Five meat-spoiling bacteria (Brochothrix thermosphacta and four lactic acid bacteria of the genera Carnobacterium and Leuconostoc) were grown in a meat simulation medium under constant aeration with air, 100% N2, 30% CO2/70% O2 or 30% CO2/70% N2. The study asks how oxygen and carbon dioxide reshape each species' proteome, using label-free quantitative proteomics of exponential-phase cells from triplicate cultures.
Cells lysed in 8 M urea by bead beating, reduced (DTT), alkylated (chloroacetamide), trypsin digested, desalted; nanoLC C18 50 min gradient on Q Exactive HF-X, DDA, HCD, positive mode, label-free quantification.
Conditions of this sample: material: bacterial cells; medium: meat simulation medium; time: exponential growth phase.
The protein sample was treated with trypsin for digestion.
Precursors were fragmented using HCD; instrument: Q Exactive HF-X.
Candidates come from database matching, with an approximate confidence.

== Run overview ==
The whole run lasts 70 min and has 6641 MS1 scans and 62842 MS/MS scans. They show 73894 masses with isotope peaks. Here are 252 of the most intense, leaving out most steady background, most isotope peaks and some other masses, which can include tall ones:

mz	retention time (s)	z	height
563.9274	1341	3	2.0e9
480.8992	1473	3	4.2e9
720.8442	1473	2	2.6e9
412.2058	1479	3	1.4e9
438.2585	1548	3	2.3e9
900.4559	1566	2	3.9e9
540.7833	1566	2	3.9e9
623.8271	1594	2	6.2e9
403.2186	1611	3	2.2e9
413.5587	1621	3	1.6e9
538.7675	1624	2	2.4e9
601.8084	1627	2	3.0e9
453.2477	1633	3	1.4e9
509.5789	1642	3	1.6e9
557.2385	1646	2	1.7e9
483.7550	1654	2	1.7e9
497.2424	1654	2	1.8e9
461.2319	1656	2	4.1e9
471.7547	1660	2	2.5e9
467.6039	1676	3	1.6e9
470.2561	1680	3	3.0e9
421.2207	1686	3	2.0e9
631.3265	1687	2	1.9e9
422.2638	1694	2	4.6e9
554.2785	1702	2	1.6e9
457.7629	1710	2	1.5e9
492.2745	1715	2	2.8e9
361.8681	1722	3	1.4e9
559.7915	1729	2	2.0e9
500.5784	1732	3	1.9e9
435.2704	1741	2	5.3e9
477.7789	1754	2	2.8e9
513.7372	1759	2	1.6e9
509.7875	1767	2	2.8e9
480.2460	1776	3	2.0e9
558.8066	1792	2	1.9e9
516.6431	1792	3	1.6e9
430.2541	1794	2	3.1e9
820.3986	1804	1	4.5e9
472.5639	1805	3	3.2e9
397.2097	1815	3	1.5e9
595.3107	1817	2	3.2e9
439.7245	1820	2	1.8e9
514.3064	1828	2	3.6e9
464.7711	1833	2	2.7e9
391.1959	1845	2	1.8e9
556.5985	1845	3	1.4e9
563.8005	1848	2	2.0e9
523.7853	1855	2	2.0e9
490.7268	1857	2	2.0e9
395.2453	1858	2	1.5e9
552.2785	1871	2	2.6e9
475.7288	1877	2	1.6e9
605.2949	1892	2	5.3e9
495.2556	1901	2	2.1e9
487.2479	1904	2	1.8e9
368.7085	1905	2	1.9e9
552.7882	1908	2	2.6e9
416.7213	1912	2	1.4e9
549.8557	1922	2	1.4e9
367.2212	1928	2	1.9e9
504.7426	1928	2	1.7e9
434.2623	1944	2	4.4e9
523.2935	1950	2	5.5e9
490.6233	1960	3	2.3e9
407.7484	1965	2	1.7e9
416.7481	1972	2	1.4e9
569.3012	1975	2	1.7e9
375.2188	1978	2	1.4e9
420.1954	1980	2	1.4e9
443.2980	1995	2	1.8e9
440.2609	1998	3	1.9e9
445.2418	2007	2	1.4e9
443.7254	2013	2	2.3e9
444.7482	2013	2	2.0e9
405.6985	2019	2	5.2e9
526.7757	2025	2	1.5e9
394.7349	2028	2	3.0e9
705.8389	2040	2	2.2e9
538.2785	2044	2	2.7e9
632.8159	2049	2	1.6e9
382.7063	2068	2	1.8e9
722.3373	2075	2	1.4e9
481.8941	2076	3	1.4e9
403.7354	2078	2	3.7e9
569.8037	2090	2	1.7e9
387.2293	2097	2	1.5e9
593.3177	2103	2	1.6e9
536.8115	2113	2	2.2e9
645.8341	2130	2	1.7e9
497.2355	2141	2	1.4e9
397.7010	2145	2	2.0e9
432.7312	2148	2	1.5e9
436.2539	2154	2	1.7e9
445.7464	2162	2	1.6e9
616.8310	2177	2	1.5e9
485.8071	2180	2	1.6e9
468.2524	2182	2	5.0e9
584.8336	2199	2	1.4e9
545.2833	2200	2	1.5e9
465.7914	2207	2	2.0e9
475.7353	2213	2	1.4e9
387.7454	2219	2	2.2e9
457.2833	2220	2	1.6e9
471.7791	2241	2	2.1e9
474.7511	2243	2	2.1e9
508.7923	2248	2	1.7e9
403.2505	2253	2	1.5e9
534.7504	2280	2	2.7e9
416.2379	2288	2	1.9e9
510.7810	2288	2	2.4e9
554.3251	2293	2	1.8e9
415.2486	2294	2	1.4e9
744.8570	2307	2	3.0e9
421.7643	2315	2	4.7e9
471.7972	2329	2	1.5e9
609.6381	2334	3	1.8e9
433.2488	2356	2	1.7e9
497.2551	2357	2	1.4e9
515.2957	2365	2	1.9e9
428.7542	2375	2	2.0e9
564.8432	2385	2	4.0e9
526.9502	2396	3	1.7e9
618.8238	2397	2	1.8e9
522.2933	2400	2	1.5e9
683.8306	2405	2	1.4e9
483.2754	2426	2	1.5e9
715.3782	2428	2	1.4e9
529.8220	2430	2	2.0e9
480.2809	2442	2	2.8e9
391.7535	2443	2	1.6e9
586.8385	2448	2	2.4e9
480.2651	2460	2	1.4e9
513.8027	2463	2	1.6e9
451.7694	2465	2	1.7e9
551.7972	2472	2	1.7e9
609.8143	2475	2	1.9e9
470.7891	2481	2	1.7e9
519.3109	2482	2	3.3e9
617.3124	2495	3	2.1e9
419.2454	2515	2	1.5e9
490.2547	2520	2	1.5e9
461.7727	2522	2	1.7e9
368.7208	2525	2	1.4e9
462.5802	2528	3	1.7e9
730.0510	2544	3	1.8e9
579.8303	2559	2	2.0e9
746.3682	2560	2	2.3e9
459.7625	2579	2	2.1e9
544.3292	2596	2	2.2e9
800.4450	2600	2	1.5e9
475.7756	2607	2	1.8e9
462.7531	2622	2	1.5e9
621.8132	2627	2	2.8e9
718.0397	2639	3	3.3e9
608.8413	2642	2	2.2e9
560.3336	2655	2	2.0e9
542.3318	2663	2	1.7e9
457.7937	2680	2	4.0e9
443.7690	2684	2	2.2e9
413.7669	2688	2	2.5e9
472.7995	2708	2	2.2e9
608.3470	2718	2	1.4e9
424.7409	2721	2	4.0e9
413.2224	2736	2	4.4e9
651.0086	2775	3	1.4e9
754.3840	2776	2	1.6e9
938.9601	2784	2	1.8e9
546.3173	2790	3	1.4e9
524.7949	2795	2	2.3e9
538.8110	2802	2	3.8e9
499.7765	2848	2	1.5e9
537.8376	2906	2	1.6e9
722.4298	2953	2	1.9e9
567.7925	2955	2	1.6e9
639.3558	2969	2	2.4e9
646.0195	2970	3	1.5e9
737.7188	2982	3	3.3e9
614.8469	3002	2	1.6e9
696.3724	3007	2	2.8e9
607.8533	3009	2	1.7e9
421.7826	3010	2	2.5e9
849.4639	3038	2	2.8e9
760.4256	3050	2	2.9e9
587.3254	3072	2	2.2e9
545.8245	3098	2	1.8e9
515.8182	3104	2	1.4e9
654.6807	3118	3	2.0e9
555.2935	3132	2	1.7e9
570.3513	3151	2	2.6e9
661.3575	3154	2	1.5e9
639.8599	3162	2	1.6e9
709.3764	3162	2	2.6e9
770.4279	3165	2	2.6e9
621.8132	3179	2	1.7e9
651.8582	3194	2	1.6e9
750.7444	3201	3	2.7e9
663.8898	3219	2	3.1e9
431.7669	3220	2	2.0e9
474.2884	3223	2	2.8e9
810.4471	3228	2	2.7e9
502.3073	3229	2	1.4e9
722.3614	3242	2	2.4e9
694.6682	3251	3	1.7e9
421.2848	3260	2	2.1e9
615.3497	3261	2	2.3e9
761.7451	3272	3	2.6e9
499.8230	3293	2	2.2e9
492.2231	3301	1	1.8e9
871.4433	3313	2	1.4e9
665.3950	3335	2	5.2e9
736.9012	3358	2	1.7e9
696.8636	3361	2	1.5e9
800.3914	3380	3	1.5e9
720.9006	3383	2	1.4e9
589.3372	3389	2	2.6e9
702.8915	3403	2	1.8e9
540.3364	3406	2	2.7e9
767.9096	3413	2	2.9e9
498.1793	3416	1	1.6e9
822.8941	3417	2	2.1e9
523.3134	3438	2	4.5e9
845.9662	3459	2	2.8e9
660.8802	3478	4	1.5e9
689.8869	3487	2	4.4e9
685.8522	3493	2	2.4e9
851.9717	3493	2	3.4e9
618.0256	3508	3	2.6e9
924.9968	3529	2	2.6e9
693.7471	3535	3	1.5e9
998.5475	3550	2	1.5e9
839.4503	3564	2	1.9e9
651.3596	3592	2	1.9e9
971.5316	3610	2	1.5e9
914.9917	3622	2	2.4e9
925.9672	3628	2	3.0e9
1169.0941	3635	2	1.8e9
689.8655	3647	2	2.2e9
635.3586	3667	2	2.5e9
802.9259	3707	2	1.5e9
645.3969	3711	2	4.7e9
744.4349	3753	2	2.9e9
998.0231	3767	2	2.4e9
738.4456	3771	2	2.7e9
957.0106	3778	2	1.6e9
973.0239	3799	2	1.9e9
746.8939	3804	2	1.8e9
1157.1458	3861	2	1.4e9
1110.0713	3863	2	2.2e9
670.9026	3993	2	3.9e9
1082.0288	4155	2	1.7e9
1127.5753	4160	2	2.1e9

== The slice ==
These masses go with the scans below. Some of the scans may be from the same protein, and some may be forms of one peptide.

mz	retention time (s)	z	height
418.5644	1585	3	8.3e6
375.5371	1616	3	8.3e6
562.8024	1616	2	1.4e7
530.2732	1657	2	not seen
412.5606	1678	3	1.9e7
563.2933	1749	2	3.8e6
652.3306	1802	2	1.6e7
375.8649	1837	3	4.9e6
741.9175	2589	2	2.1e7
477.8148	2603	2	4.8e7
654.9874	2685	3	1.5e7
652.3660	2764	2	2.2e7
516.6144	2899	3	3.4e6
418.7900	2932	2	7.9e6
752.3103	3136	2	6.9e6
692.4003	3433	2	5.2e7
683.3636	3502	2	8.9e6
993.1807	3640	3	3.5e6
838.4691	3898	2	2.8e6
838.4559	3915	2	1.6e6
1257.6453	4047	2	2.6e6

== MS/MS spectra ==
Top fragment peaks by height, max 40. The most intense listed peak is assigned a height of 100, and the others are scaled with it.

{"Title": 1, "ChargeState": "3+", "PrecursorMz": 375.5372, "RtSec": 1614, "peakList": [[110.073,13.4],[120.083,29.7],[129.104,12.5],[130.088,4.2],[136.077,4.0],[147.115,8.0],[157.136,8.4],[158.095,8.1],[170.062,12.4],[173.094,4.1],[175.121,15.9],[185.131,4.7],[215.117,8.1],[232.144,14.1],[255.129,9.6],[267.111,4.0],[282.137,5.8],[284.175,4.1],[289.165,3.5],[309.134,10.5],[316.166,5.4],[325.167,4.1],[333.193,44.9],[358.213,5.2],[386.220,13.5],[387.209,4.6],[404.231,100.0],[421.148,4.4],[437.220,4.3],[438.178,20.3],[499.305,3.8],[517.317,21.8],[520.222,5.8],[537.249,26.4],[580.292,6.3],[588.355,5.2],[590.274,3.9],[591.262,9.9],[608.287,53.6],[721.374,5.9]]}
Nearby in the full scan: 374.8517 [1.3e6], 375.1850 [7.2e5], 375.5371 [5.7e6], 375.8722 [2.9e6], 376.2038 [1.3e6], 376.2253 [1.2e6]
Leading candidate: NGHEVAIATGR
P(correct): 99%
Could also be: nothing close
Source protein: Cof-type HAD-IIB family hydrolase (RAK27_16610, A0AAW9K9L6)
Annotation: 110.073 [imm H] | 157.136 [int. AI-28] | 158.095 [y1-17] | 173.094 [int. AT] | 175.121 [y1] | 185.131 [int. AI] | 215.117 [y2-17] | 232.144 [y2] | 267.111 [int. HE] | 309.134 [b3] | 316.166 [y3-17] | 333.193 [y3] | 386.220 [y4-18] | 404.231 [y4] | 421.148 [b4-17] | 437.220 [int. HEVA] | 438.178 [b4] | 499.305 [y5-18] | 517.317 [y5] | 520.222 [b5-17] | 537.249 [b5] | 580.292 [a6] | 588.355 [y6] | 590.274 [b6-18] | 591.262 [b6-17] | 608.287 [b6] | 721.374 [b7]

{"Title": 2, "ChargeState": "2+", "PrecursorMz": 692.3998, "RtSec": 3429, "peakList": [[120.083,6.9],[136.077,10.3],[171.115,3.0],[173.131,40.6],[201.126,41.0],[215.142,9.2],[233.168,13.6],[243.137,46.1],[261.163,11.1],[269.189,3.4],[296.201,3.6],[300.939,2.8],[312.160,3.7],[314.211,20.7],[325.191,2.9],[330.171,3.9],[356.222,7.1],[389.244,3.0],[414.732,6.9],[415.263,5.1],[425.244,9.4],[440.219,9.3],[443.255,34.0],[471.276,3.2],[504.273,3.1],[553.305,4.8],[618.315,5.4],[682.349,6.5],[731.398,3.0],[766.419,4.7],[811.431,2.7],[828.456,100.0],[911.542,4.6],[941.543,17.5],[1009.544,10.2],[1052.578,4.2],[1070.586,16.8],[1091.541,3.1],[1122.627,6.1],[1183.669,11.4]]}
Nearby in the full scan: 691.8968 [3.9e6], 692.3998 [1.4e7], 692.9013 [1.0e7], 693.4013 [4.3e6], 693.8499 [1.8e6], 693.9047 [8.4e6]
Leading candidate: SIIEIPLNDLEK
P(correct): 99%
Could also be: nothing close
Source protein: L-lactate dehydrogenase (ldh, A0AAW9JV33)
Annotation: 173.131 [a2] | 201.126 [b2] | 215.142 [int. IE-28] | 243.137 [int. IE] | 296.201 [b3-18] | 314.211 [b3] | 325.191 [int. PLN] | 356.222 [int. IIE] | 389.244 [y3] | 414.732 [y7^2] | 415.263 [a4] | 425.244 [b4-18] | 440.219 [int. PLND] | 443.255 [b4] | 471.276 [y8^2] | 504.273 [y4] | 553.305 [int. PLNDL] | 618.315 [y5] | 682.349 [int. PLNDLE] | 731.398 [y6] | 811.431 [y7-17] | 828.456 [y7] | 941.543 [y8] | 1052.578 [y9-18] | 1070.586 [y9] | 1183.669 [y10]

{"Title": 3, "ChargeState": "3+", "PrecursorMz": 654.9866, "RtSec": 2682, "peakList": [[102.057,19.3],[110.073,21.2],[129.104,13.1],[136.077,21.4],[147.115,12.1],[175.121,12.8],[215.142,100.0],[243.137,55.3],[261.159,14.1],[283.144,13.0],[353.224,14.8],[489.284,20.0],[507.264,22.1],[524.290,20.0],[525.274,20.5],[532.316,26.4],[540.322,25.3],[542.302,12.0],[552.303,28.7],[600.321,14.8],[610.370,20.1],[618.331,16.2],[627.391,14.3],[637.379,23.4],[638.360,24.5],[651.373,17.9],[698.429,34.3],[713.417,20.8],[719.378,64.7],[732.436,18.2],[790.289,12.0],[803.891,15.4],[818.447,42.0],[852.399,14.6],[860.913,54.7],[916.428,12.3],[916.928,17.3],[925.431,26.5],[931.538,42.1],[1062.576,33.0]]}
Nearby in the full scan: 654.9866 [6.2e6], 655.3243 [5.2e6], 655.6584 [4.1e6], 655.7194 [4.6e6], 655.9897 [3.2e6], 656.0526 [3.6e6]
Leading candidate: LENYDEHMLVTENSLR
P(correct): 99%
Could also be: nothing close
Source protein: MerR family transcriptional regulator (RAK27_17290, A0AAW9K9Y9)
Annotation: 102.057 [imm E] | 110.073 [imm H] | 136.077 [imm Y] | 175.121 [y1] | 215.142 [a2] | 243.137 [b2] | 489.284 [y4] | 600.321 [y10^2] | 618.331 [y5] | 719.378 [y6] | 803.891 [y13^2] | 818.447 [y7] | 852.399 [y14-17^2] | 860.913 [y14^2] | 916.428 [y15-18^2] | 916.928 [y15-17^2] | 925.431 [y15^2] | 931.538 [y8] | 1062.576 [y9]

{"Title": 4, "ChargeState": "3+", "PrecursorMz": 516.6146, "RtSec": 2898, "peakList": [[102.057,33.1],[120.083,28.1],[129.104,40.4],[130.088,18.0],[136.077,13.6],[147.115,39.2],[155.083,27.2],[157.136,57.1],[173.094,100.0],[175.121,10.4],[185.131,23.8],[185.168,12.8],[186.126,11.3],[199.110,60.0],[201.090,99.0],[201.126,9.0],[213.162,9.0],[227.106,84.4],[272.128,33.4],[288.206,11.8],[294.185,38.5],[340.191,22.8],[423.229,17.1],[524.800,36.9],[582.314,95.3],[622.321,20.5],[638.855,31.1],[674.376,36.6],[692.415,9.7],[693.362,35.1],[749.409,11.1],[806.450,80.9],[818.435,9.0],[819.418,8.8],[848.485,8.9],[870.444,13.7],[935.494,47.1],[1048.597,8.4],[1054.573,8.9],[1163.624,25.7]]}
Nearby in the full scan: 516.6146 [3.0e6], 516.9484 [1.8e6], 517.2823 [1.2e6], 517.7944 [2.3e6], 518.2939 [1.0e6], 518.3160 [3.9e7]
Leading candidate: AEALN(deam)GAIDRLEFK
P(correct): 99%
Could also be: nothing close
Source protein: MerR family transcriptional regulator (RAK27_17290, A0AAW9K9Y9)
Annotation: 102.057 [imm E] | 120.083 [imm F] | 129.104 [y1-18] | 130.088 [y1-17] | 147.115 [y1] | 157.136 [int. AL-28] | 173.094 [a2] | 185.131 [int. AL] | 201.090 [b2] | 272.128 [b3] | 294.185 [y2] | 423.229 [y3] | 524.800 [y9^2] | 582.314 [y10^2] | 638.855 [y11^2] | 674.376 [y12^2] | 692.415 [y5] | 1048.597 [y9] | 1163.624 [y10]

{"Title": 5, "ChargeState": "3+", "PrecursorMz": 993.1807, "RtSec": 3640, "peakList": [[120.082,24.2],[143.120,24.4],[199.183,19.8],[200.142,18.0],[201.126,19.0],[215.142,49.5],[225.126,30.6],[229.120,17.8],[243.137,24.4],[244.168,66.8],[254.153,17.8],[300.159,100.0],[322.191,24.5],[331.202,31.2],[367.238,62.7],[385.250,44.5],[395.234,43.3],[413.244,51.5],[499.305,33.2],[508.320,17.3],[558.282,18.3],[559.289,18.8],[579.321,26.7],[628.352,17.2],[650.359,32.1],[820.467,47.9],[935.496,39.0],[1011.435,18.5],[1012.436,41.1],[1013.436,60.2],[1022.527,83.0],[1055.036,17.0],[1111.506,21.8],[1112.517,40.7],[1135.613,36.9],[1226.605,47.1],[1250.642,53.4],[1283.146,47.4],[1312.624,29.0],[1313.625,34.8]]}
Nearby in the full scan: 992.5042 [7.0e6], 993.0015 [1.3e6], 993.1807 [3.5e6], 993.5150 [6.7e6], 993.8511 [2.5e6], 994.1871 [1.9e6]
Leading candidate: ELGIIDLDTGKSEGDALDLSDGLAFTSPK
P(correct): 99%
Could also be: nothing close
Source protein: L-lactate dehydrogenase (ldh, A0AAW9JV33)
Annotation: 120.082 [imm F] | 201.126 [int. LS] | 215.142 [a2] | 225.126 [b2-18] | 229.120 [int. ID] | 243.137 [b2] | 244.168 [y2] | 300.159 [b3] | 331.202 [y3] | 385.250 [a4] | 395.234 [b4-18] | 413.244 [b4] | 508.320 [b5-18] | 579.321 [y5] | 650.359 [y6] | 820.467 [y8] | 935.496 [y9] | 1022.527 [y10] | 1055.036 [y21^2] | 1135.613 [y11] | 1226.605 [y24^2] | 1250.642 [y12] | 1283.146 [y25^2]

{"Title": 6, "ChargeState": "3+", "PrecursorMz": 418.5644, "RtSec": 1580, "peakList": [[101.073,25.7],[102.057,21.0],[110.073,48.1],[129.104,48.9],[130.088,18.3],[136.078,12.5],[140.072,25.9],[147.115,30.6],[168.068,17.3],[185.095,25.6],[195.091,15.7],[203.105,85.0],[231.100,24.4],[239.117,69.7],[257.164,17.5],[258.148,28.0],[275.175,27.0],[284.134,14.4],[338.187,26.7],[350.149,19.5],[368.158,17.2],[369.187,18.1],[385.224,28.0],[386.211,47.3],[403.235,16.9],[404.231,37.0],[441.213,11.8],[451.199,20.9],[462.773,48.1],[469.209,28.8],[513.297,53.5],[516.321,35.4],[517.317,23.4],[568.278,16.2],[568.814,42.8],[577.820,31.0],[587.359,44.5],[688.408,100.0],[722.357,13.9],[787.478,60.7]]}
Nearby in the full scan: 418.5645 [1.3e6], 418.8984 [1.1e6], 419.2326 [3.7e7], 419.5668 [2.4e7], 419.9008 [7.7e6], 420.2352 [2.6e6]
Leading candidate: KN(deam)GHEVAIATGR
P(correct): 30%
Could also be: nothing close
Source protein: Cof-type HAD-IIB family hydrolase (RAK27_16610, A0AAW9K9L6), if the peptide is right
Annotation: 110.073 [imm H] | 284.134 [b5^2] | 369.187 [b7^2] | 386.211 [y4-18] | 404.231 [y4] | 517.317 [y5]

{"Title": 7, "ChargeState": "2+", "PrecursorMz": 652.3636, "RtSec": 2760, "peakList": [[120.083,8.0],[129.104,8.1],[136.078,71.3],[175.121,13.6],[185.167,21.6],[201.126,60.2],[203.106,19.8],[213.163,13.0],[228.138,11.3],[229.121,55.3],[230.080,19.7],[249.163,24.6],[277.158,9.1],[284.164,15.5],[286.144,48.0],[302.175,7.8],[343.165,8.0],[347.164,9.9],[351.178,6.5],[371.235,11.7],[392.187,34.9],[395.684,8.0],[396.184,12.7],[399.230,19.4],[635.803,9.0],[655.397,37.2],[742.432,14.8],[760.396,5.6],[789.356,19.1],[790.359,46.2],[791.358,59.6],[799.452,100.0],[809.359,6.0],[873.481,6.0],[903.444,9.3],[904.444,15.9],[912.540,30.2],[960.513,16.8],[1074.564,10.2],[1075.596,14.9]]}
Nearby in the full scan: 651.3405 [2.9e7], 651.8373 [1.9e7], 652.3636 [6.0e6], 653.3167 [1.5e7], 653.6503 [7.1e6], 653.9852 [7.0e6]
Leading candidate: DIYIGSPAVVNR
P(correct): 99%
Could also be: nothing close
Source protein: L-lactate dehydrogenase (ldh, A0AAW9JV33)
Annotation: 136.078 [imm Y] | 175.121 [y1] | 201.126 [a2] | 229.121 [b2] | 249.163 [int. IY-28] | 277.158 [int. IY] | 392.187 [b3] | 655.397 [y6] | 742.432 [y7] | 799.452 [y8] | 912.540 [y9] | 1075.596 [y10]
Another precursor seems to contribute: NDISIENLAGEK [z=2] - 230.080 [b2] | 343.165 [b3] | 760.396 [y7] | 873.481 [y8] | 960.513 [y9]

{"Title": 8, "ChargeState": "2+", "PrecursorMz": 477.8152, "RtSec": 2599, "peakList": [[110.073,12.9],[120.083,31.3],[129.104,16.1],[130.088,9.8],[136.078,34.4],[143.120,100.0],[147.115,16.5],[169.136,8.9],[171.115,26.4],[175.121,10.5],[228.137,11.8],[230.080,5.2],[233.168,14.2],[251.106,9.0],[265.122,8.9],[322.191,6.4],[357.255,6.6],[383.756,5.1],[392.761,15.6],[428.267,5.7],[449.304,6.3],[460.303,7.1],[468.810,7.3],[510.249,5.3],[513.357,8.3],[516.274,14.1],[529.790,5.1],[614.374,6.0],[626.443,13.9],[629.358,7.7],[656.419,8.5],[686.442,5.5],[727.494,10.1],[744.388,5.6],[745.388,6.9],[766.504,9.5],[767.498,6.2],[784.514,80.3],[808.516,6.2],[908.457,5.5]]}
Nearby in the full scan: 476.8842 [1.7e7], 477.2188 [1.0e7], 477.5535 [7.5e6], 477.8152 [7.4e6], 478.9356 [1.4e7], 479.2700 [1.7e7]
Leading candidate: TVLRQPIK
P(correct): 80%
Could also be: nothing close
Source protein: DNA topoisomerase 3 (topB, A0A2X0QJF9, Brochothrix thermosphacta), if the peptide is right
Annotation: 130.088 [y1-17] | 147.115 [y1] | 357.255 [y3] | 468.810 [precursor-18^2] | 808.516 [b7]

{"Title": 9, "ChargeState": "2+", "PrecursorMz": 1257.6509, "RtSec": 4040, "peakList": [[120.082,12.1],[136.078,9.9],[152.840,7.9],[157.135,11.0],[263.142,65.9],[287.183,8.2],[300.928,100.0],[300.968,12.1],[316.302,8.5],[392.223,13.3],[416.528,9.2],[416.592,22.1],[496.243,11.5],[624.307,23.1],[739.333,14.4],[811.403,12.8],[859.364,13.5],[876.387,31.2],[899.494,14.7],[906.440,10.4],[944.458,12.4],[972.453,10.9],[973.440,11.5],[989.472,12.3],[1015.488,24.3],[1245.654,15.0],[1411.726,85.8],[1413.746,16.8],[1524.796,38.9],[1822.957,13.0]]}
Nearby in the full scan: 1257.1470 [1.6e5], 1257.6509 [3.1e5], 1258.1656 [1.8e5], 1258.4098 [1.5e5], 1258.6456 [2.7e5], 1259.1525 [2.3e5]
Leading candidate: AIFDDENAILPLSVYLDGAYGEK with an M+1 precursor
P(correct): 90%
Could also be: nothing close
Source protein: L-lactate dehydrogenase (ldh, A0AAW9JV33)
Annotation: 120.082 [imm F] | 136.078 [imm Y] | 157.135 [a2] | 263.142 [int. VY] | 496.243 [y4] | 624.307 [y6] | 739.333 [y7] | 859.364 [b8-17] | 876.387 [b8] | 972.453 [b9-17] | 989.472 [b9] | 1015.488 [y9] | 1411.726 [y13] | 1524.796 [y14] | 1822.957 [y17]

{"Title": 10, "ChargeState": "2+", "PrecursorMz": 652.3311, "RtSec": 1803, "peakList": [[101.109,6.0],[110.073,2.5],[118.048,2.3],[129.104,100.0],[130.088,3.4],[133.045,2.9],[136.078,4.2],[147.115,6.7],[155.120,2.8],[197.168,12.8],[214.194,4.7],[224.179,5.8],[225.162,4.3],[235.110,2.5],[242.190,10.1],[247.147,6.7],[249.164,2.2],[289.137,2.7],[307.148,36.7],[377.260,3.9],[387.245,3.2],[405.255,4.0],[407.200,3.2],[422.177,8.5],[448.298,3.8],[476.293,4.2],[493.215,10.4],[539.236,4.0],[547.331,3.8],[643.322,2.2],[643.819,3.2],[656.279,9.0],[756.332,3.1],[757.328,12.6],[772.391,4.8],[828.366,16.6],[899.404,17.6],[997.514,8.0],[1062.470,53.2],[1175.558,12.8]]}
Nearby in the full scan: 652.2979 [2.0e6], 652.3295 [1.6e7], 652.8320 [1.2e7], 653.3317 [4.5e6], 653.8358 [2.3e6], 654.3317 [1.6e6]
Leading candidate: KIYAATYADC(cam)K
P(correct): 99%
Could also be: nothing close
Source protein: L-lactate dehydrogenase (ldh, A0AAW9JV33)
Annotation: 101.109 [a1] | 129.104 [y1-18] | 130.088 [y1-17] | 133.045 [imm C(cam)] | 136.078 [imm Y] | 147.115 [y1] | 214.194 [a2] | 224.179 [b2-18] | 225.162 [b2-17] | 235.110 [int. YA] | 242.190 [b2] | 289.137 [y2-18] | 307.148 [y2] | 377.260 [a3] | 387.245 [b3-18] | 405.255 [b3] | 407.200 [int. YAAT] | 422.177 [y3] | 448.298 [a4] | 476.293 [b4] | 493.215 [y4] | 547.331 [b5] | 643.322 [precursor-18^2] | 643.819 [precursor-17^2] | 656.279 [y5] | 757.328 [y6] | 828.366 [y7] | 899.404 [y8] | 997.514 [b9] | 1062.470 [y9] | 1175.558 [y10]

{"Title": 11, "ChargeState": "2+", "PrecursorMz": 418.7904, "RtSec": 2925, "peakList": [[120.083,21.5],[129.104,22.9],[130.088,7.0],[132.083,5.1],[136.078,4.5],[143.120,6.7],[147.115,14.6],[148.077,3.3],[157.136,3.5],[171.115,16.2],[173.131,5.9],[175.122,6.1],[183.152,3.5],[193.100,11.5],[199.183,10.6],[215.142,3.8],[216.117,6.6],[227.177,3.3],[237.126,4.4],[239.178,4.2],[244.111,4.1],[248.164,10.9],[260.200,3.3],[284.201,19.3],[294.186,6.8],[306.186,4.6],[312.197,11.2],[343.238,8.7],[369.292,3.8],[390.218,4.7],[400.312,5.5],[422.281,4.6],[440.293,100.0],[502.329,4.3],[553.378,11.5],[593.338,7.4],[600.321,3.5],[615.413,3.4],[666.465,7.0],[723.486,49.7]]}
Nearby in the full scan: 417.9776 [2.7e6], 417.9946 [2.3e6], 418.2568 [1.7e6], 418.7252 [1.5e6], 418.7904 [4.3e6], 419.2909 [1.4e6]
Leading candidate: IGLIPPVK
P(correct): 99%
Could also be: nothing close
Source protein: MerR family transcriptional regulator (RAK27_17290, A0AAW9K9Y9)
Annotation: 129.104 [y1-18] | 130.088 [y1-17] | 143.120 [a2] | 147.115 [y1] | 171.115 [b2] | 199.183 [int. LI-28] | 227.177 [int. LI] | 284.201 [b3] | 294.186 [int. PPV] | 343.238 [y3] | 422.281 [y4-18] | 440.293 [y4] | 553.378 [y5] | 666.465 [y6] | 723.486 [y7]

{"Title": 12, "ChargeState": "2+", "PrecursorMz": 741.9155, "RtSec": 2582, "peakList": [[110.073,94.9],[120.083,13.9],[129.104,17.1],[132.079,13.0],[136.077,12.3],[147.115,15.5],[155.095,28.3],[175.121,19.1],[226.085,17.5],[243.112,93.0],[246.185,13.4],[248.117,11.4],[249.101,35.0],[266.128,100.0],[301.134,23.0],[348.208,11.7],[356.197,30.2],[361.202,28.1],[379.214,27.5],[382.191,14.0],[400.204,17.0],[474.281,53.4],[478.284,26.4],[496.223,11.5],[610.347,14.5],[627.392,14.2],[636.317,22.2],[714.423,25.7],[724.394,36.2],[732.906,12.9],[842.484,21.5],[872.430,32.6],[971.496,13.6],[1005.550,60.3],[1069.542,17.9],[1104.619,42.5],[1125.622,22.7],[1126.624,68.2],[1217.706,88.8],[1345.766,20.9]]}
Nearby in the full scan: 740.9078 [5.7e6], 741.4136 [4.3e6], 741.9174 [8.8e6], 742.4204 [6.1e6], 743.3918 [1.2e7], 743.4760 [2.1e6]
Leading candidate: HQLVYQSPELLR
P(correct): 99%
Could also be: nothing close
Source protein: Cof-type HAD-IIB family hydrolase (RAK27_16610, A0AAW9K9L6)
Annotation: 110.073 [imm H] | 136.077 [imm Y] | 175.121 [y1] | 248.117 [b2-18] | 249.101 [b2-17] | 266.128 [b2] | 361.202 [b3-18] | 379.214 [b3] | 478.284 [b4] | 627.392 [y5] | 714.423 [y6] | 732.906 [precursor-18^2] | 842.484 [y7] | 1005.550 [y8] | 1104.619 [y9] | 1217.706 [y10] | 1345.766 [y11]

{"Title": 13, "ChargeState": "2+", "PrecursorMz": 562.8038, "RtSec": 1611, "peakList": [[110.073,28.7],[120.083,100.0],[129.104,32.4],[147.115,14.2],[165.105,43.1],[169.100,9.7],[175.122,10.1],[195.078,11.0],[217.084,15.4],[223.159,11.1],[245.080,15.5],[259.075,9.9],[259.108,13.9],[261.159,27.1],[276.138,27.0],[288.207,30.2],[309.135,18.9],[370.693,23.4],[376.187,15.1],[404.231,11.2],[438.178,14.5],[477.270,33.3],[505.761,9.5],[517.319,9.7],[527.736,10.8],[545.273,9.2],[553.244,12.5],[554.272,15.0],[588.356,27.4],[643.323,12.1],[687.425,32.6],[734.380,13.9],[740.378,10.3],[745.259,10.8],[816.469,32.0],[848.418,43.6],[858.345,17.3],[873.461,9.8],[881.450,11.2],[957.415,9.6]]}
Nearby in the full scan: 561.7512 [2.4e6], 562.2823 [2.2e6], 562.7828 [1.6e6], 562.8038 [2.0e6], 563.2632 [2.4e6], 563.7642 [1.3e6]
The same neutral mass as scan 1, in a different charge state and at about the same time. Shared peaks include scan 1's b3, b4, y1, y4, y5 and y6.
Leading candidate: NGHEVAIATGR
P(correct): 99%
Could also be: nothing close
Source protein: Cof-type HAD-IIB family hydrolase (RAK27_16610, A0AAW9K9L6)
Annotation: 110.073 [imm H] | 175.122 [y1] | 309.135 [b3] | 404.231 [y4] | 438.178 [b4] | 477.270 [y9^2] | 517.319 [y5] | 588.356 [y6] | 687.425 [y7] | 816.469 [y8]

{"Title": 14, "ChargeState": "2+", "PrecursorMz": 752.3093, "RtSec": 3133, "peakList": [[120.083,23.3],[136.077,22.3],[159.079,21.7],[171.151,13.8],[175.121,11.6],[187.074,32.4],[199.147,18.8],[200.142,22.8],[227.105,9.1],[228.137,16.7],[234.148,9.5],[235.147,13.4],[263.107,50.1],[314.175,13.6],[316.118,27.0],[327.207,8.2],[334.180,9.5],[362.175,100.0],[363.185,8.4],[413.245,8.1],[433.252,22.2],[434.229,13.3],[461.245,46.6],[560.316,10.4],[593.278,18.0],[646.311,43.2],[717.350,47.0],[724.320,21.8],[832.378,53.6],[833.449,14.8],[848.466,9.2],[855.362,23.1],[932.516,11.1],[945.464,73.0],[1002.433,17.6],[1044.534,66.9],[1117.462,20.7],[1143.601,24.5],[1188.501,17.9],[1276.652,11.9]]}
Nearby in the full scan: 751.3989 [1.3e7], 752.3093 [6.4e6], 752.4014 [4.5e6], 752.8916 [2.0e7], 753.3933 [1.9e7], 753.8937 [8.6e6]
Leading candidate: DAEADFMMSEAMR
P(correct): 99%
Could also be: nothing close
Source protein: Cof-type HAD-IIB family hydrolase (RAK27_16610, A0AAW9K9L6)
Annotation: 120.083 [imm F] | 159.079 [a2] | 175.121 [y1] | 187.074 [b2] | 316.118 [b3] | 593.278 [y5] | 724.320 [y6] | 855.362 [y7] | 1002.433 [y8] | 1117.462 [y9] | 1188.501 [y10]
Another precursor seems to contribute: FDVVVLDAPDAESK [z=2] - 234.148 [y2] | 263.107 [b2] | 362.175 [b3] | 434.229 [y4] | 461.245 [b4] | 560.316 [b5] | 646.311 [y6] | 717.350 [y7] | 832.378 [y8] | 945.464 [y9] | 1044.534 [y10] | 1143.601 [y11]

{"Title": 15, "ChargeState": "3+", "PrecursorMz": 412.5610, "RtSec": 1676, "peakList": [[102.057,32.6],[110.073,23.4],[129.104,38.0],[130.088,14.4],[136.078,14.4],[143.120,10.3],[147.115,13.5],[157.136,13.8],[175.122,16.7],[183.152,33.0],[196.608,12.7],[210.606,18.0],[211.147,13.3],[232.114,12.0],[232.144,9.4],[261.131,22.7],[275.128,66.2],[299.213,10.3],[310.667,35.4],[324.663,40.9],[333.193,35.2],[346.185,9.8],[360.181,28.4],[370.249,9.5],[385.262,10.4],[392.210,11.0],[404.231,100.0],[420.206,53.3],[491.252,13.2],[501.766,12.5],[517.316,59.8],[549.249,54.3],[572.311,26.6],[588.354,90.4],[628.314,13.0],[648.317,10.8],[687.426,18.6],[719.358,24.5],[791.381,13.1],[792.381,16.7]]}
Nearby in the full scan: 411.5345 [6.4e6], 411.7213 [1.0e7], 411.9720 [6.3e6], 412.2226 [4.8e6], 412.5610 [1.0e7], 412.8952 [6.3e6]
Relative to scan 13, the neutral mass is about 111.07 Da heavier. The peaks in common include scan 13's y1, y4, y5, y6 and y7. Moved by the same mass: that scan's b3 to 420.206 (b4 here), b4 to 549.249 (b5 here).
Leading candidate: KN(-nh3)GHEVAIATGR
P(correct): 70%
Could also be: nothing close
Source protein: Cof-type HAD-IIB family hydrolase (RAK27_16610, A0AAW9K9L6), if the peptide is right
Annotation: 102.057 [imm E] | 110.073 [imm H] | 175.122 [y1] | 210.606 [b4^2] | 232.144 [y2] | 275.128 [b5^2] | 324.663 [b6^2] | 333.193 [y3] | 360.181 [b7^2] | 392.210 [a4] | 404.231 [y4] | 420.206 [b4] | 517.316 [y5] | 549.249 [b5] | 588.354 [y6] | 648.317 [b6] | 687.426 [y7] | 719.358 [b7]

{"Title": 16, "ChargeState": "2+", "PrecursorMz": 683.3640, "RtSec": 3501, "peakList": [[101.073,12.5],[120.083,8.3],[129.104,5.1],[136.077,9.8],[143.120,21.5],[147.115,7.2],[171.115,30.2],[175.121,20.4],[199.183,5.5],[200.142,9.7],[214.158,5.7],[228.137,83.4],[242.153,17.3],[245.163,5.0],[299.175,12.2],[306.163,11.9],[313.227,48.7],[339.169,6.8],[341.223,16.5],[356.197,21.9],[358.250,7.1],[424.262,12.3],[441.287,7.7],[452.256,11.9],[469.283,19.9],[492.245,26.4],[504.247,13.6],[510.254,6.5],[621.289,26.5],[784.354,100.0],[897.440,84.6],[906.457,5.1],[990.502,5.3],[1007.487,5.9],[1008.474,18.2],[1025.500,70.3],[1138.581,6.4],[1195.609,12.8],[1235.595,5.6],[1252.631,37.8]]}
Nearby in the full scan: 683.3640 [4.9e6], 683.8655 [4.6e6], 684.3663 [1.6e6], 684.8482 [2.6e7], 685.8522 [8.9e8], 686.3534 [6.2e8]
Leading candidate: IGGLQIYEWMR
P(correct): 99%
Could also be: nothing close
Source protein: L-lactate dehydrogenase (ldh, A0AAW9JV33)
Annotation: 101.073 [imm Q] | 136.077 [imm Y] | 143.120 [a2] | 171.115 [b2] | 175.121 [y1] | 200.142 [a3] | 214.158 [int. LQ-28] | 228.137 [b3] | 242.153 [int. LQ] | 299.175 [int. GLQ] | 306.163 [y2] | 313.227 [a4] | 341.223 [b4] | 356.197 [int. GGLQ] | 441.287 [a5] | 452.256 [b5-17] | 469.283 [b5] | 492.245 [y3] | 504.247 [y7-18^2] | 621.289 [y4] | 784.354 [y5] | 897.440 [y6] | 1007.487 [y7-18] | 1008.474 [y7-17] | 1025.500 [y7] | 1138.581 [y8] | 1195.609 [y9] | 1235.595 [y10-17] | 1252.631 [y10]

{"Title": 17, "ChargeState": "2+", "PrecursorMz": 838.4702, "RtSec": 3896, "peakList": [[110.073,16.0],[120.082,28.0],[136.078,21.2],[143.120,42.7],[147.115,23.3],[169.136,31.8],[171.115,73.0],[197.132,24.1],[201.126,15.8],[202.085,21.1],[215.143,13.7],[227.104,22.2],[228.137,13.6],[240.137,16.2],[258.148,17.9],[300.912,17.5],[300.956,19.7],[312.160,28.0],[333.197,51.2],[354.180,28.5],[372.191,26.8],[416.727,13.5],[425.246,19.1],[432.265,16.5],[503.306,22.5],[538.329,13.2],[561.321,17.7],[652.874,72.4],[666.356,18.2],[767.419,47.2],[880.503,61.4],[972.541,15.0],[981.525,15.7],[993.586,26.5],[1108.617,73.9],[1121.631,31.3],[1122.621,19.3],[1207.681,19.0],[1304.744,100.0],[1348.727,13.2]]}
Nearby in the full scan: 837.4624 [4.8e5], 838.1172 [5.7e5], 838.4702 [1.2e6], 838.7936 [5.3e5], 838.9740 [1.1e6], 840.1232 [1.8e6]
Leading candidate: VASNPVDILTYAVWK
P(correct): 99%
Could also be: nothing close
Source protein: L-lactate dehydrogenase (ldh, A0AAW9JV33)
Annotation: 136.078 [imm Y] | 143.120 [a2] | 147.115 [y1] | 169.136 [int. PV-28] | 171.115 [b2] | 197.132 [int. PV] | 202.085 [int. SN] | 215.143 [int. LT] | 240.137 [b3-18] | 258.148 [b3] | 312.160 [int. PVD] | 333.197 [y2] | 354.180 [b4-18] | 372.191 [b4] | 425.246 [int. PVDI] | 432.265 [y3] | 503.306 [y4] | 538.329 [int. PVDIL] | 652.874 [y11^2] | 767.419 [y6] | 880.503 [y7] | 993.586 [y8] | 1108.617 [y9] | 1207.681 [y10] | 1304.744 [y11]

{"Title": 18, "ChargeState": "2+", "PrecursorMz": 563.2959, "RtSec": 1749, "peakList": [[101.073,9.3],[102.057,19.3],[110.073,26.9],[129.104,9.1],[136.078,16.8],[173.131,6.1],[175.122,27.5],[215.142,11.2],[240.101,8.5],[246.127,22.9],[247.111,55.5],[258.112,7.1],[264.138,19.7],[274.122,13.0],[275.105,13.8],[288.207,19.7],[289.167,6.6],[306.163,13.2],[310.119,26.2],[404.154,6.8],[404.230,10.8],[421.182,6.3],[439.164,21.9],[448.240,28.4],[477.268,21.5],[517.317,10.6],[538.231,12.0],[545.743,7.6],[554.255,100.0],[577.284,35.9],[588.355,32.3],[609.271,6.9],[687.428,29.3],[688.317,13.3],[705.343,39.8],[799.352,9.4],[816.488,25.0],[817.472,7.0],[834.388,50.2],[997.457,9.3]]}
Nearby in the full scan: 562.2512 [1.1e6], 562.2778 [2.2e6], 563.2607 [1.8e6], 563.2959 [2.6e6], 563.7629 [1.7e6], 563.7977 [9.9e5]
Relative to scan 13, the neutral mass is about 0.98 Da heavier. Shared peaks include scan 13's y1, y4, y5, y6, y7 and y9^2. Moved by the same mass: scan 13's b3 to 310.119, b4 to 439.164.
Leading candidate: N(deam)GHEVAIATGR
P(correct): 98%
Could also be: nothing close
Source protein: Cof-type HAD-IIB family hydrolase (RAK27_16610, A0AAW9K9L6)
Annotation: 102.057 [imm E] | 110.073 [imm H] | 175.122 [y1] | 310.119 [b3] | 404.230 [y4] | 439.164 [b4] | 477.268 [y9^2] | 517.317 [y5] | 538.231 [b5] | 588.355 [y6] | 609.271 [b6] | 687.428 [y7]

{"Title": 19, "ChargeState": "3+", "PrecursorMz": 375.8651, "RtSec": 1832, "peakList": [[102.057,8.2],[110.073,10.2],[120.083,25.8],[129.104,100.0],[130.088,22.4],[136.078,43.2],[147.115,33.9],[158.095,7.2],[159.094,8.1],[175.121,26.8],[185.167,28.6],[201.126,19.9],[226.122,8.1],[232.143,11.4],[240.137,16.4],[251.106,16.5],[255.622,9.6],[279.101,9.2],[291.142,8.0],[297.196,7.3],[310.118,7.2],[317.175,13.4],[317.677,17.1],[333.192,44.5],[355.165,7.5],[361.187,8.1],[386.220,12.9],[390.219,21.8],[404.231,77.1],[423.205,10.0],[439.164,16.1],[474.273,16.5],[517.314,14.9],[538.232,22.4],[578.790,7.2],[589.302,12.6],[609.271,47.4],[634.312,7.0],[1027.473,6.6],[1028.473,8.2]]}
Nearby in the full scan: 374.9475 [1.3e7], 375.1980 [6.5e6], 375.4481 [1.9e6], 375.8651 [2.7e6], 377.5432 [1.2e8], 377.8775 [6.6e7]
The same neutral mass as scan 18, at another charge. Recurring here: scan 18's b3, b4, b5, b6, y1, y4 and y5.
Leading candidate: N(deam)GHEVAIATGR
P(correct): 98%
Could also be: nothing close
Source protein: Cof-type HAD-IIB family hydrolase (RAK27_16610, A0AAW9K9L6)
Annotation: 102.057 [imm E] | 110.073 [imm H] | 158.095 [y1-17] | 175.121 [y1] | 232.143 [y2] | 310.118 [b3] | 333.192 [y3] | 386.220 [y4-18] | 404.231 [y4] | 423.205 [int. GHEV] | 439.164 [b4] | 517.314 [y5] | 538.232 [b5] | 609.271 [b6]

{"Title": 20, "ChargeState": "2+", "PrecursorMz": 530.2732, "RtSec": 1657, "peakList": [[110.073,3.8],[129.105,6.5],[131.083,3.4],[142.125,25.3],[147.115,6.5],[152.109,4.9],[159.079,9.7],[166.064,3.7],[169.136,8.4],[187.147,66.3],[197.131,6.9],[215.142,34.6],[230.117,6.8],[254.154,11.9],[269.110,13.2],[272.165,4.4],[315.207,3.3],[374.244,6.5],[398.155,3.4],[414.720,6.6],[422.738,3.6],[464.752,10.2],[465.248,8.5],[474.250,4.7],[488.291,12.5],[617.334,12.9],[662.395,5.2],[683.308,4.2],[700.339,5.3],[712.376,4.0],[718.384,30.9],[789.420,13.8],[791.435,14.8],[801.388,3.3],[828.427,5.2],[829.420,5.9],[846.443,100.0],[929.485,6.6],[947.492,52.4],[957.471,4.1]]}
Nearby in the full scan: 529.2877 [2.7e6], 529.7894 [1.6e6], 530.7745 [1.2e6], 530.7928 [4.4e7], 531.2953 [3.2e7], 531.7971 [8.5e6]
Leading candidate: MHESVSTIR
P(correct): 90%
Could also be: nothing close
Source protein: L-lactate dehydrogenase (ldh, A0AAW9JV33)
Annotation: 110.073 [imm H] | 269.110 [b2] | 398.155 [b3] | 464.752 [y8^2] | 662.395 [y6] | 791.435 [y7]
Another precursor seems to contribute: ITGATENNLK [z=2] - 147.115 [y1] | 215.142 [b2] | 272.165 [b3] | 374.244 [y3] | 488.291 [y4] | 617.334 [y5] | 718.384 [y6] | 789.420 [y7] | 801.388 [b8] | 846.443 [y8] | 947.492 [y9]

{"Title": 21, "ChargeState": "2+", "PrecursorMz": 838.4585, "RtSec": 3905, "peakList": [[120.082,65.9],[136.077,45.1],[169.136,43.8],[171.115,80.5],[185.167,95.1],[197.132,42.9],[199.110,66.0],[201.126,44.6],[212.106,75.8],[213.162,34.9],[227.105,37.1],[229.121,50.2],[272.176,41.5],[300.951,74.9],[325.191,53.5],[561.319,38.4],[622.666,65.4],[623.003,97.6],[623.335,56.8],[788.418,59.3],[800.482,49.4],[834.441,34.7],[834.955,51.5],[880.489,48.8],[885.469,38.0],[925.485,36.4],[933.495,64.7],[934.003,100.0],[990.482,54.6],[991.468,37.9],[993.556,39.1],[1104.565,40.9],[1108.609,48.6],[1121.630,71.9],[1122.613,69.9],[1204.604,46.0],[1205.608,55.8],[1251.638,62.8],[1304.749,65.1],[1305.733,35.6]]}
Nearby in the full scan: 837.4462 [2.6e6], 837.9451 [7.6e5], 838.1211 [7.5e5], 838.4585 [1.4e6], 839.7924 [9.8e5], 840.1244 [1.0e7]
Leading candidate: VASNPVDILTYAVWK
P(correct): 35%
Could also be: nothing close
Source protein: L-lactate dehydrogenase (ldh, A0AAW9JV33), if the peptide is right
Annotation: 136.077 [imm Y] | 171.115 [b2] | 880.489 [y7] | 1108.609 [y9] | 1304.749 [y11]

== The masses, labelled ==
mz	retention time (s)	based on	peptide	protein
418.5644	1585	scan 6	KN(deam)GHEVAIATGR (only a guess)	Cof-type HAD-IIB family hydrolase (A0AAW9K9L6), if the peptide is right
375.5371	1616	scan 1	NGHEVAIATGR	Cof-type HAD-IIB family hydrolase (A0AAW9K9L6)
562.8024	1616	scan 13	NGHEVAIATGR	Cof-type HAD-IIB family hydrolase (A0AAW9K9L6)
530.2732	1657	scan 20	MHESVSTIR	ldh
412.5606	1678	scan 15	KN(-nh3)GHEVAIATGR (uncertain)	Cof-type HAD-IIB family hydrolase (A0AAW9K9L6), if the peptide is right
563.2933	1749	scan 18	N(deam)GHEVAIATGR	Cof-type HAD-IIB family hydrolase (A0AAW9K9L6)
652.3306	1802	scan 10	KIYAATYADC(cam)K	ldh
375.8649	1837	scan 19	N(deam)GHEVAIATGR	Cof-type HAD-IIB family hydrolase (A0AAW9K9L6)
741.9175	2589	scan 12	HQLVYQSPELLR	Cof-type HAD-IIB family hydrolase (A0AAW9K9L6)
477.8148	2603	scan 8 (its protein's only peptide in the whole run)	TVLRQPIK (uncertain)	topB, if the peptide is right (rests on one peptide)
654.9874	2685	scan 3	LENYDEHMLVTENSLR	MerR family transcriptional regulator (A0AAW9K9Y9)
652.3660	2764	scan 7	DIYIGSPAVVNR	ldh
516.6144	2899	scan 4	AEALN(deam)GAIDRLEFK	MerR family transcriptional regulator (A0AAW9K9Y9)
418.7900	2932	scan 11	IGLIPPVK	MerR family transcriptional regulator (A0AAW9K9Y9)
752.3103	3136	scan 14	DAEADFMMSEAMR	Cof-type HAD-IIB family hydrolase (A0AAW9K9L6)
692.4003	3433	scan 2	SIIEIPLNDLEK	ldh
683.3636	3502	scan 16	IGGLQIYEWMR	ldh
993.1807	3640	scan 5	ELGIIDLDTGKSEGDALDLSDGLAFTSPK	ldh
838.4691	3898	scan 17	VASNPVDILTYAVWK	ldh
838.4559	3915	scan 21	VASNPVDILTYAVWK (only a guess)	ldh, if the peptide is right
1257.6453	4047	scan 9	AIFDDENAILPLSVYLDGAYGEK with an M+1 precursor	ldh

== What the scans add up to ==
- Scans 1, 12, 13, 14, 18 and 19: 3 peptides of Cof-type HAD-IIB family hydrolase (RAK27_16610, A0AAW9K9L6). These scans cover residues 35-45, 99-110 and 113-125 of its 259 residues. Scans 6 and 15 may belong here too.
- Scans 2, 5, 7, 9, 10, 16, 17 and 20: 8 peptides of L-lactate dehydrogenase (ldh, A0AAW9JV33). These scans cover residues 35-74, 122-136, 193-203, 248-282, 287-298 and 301-309 of its 320 residues. Scan 21 may belong here too.
- Scans 3, 4 and 11: 3 peptides of MerR family transcriptional regulator (RAK27_17290, A0AAW9K9Y9). These scans cover residues 23-30 and 95-124 of its 130 residues.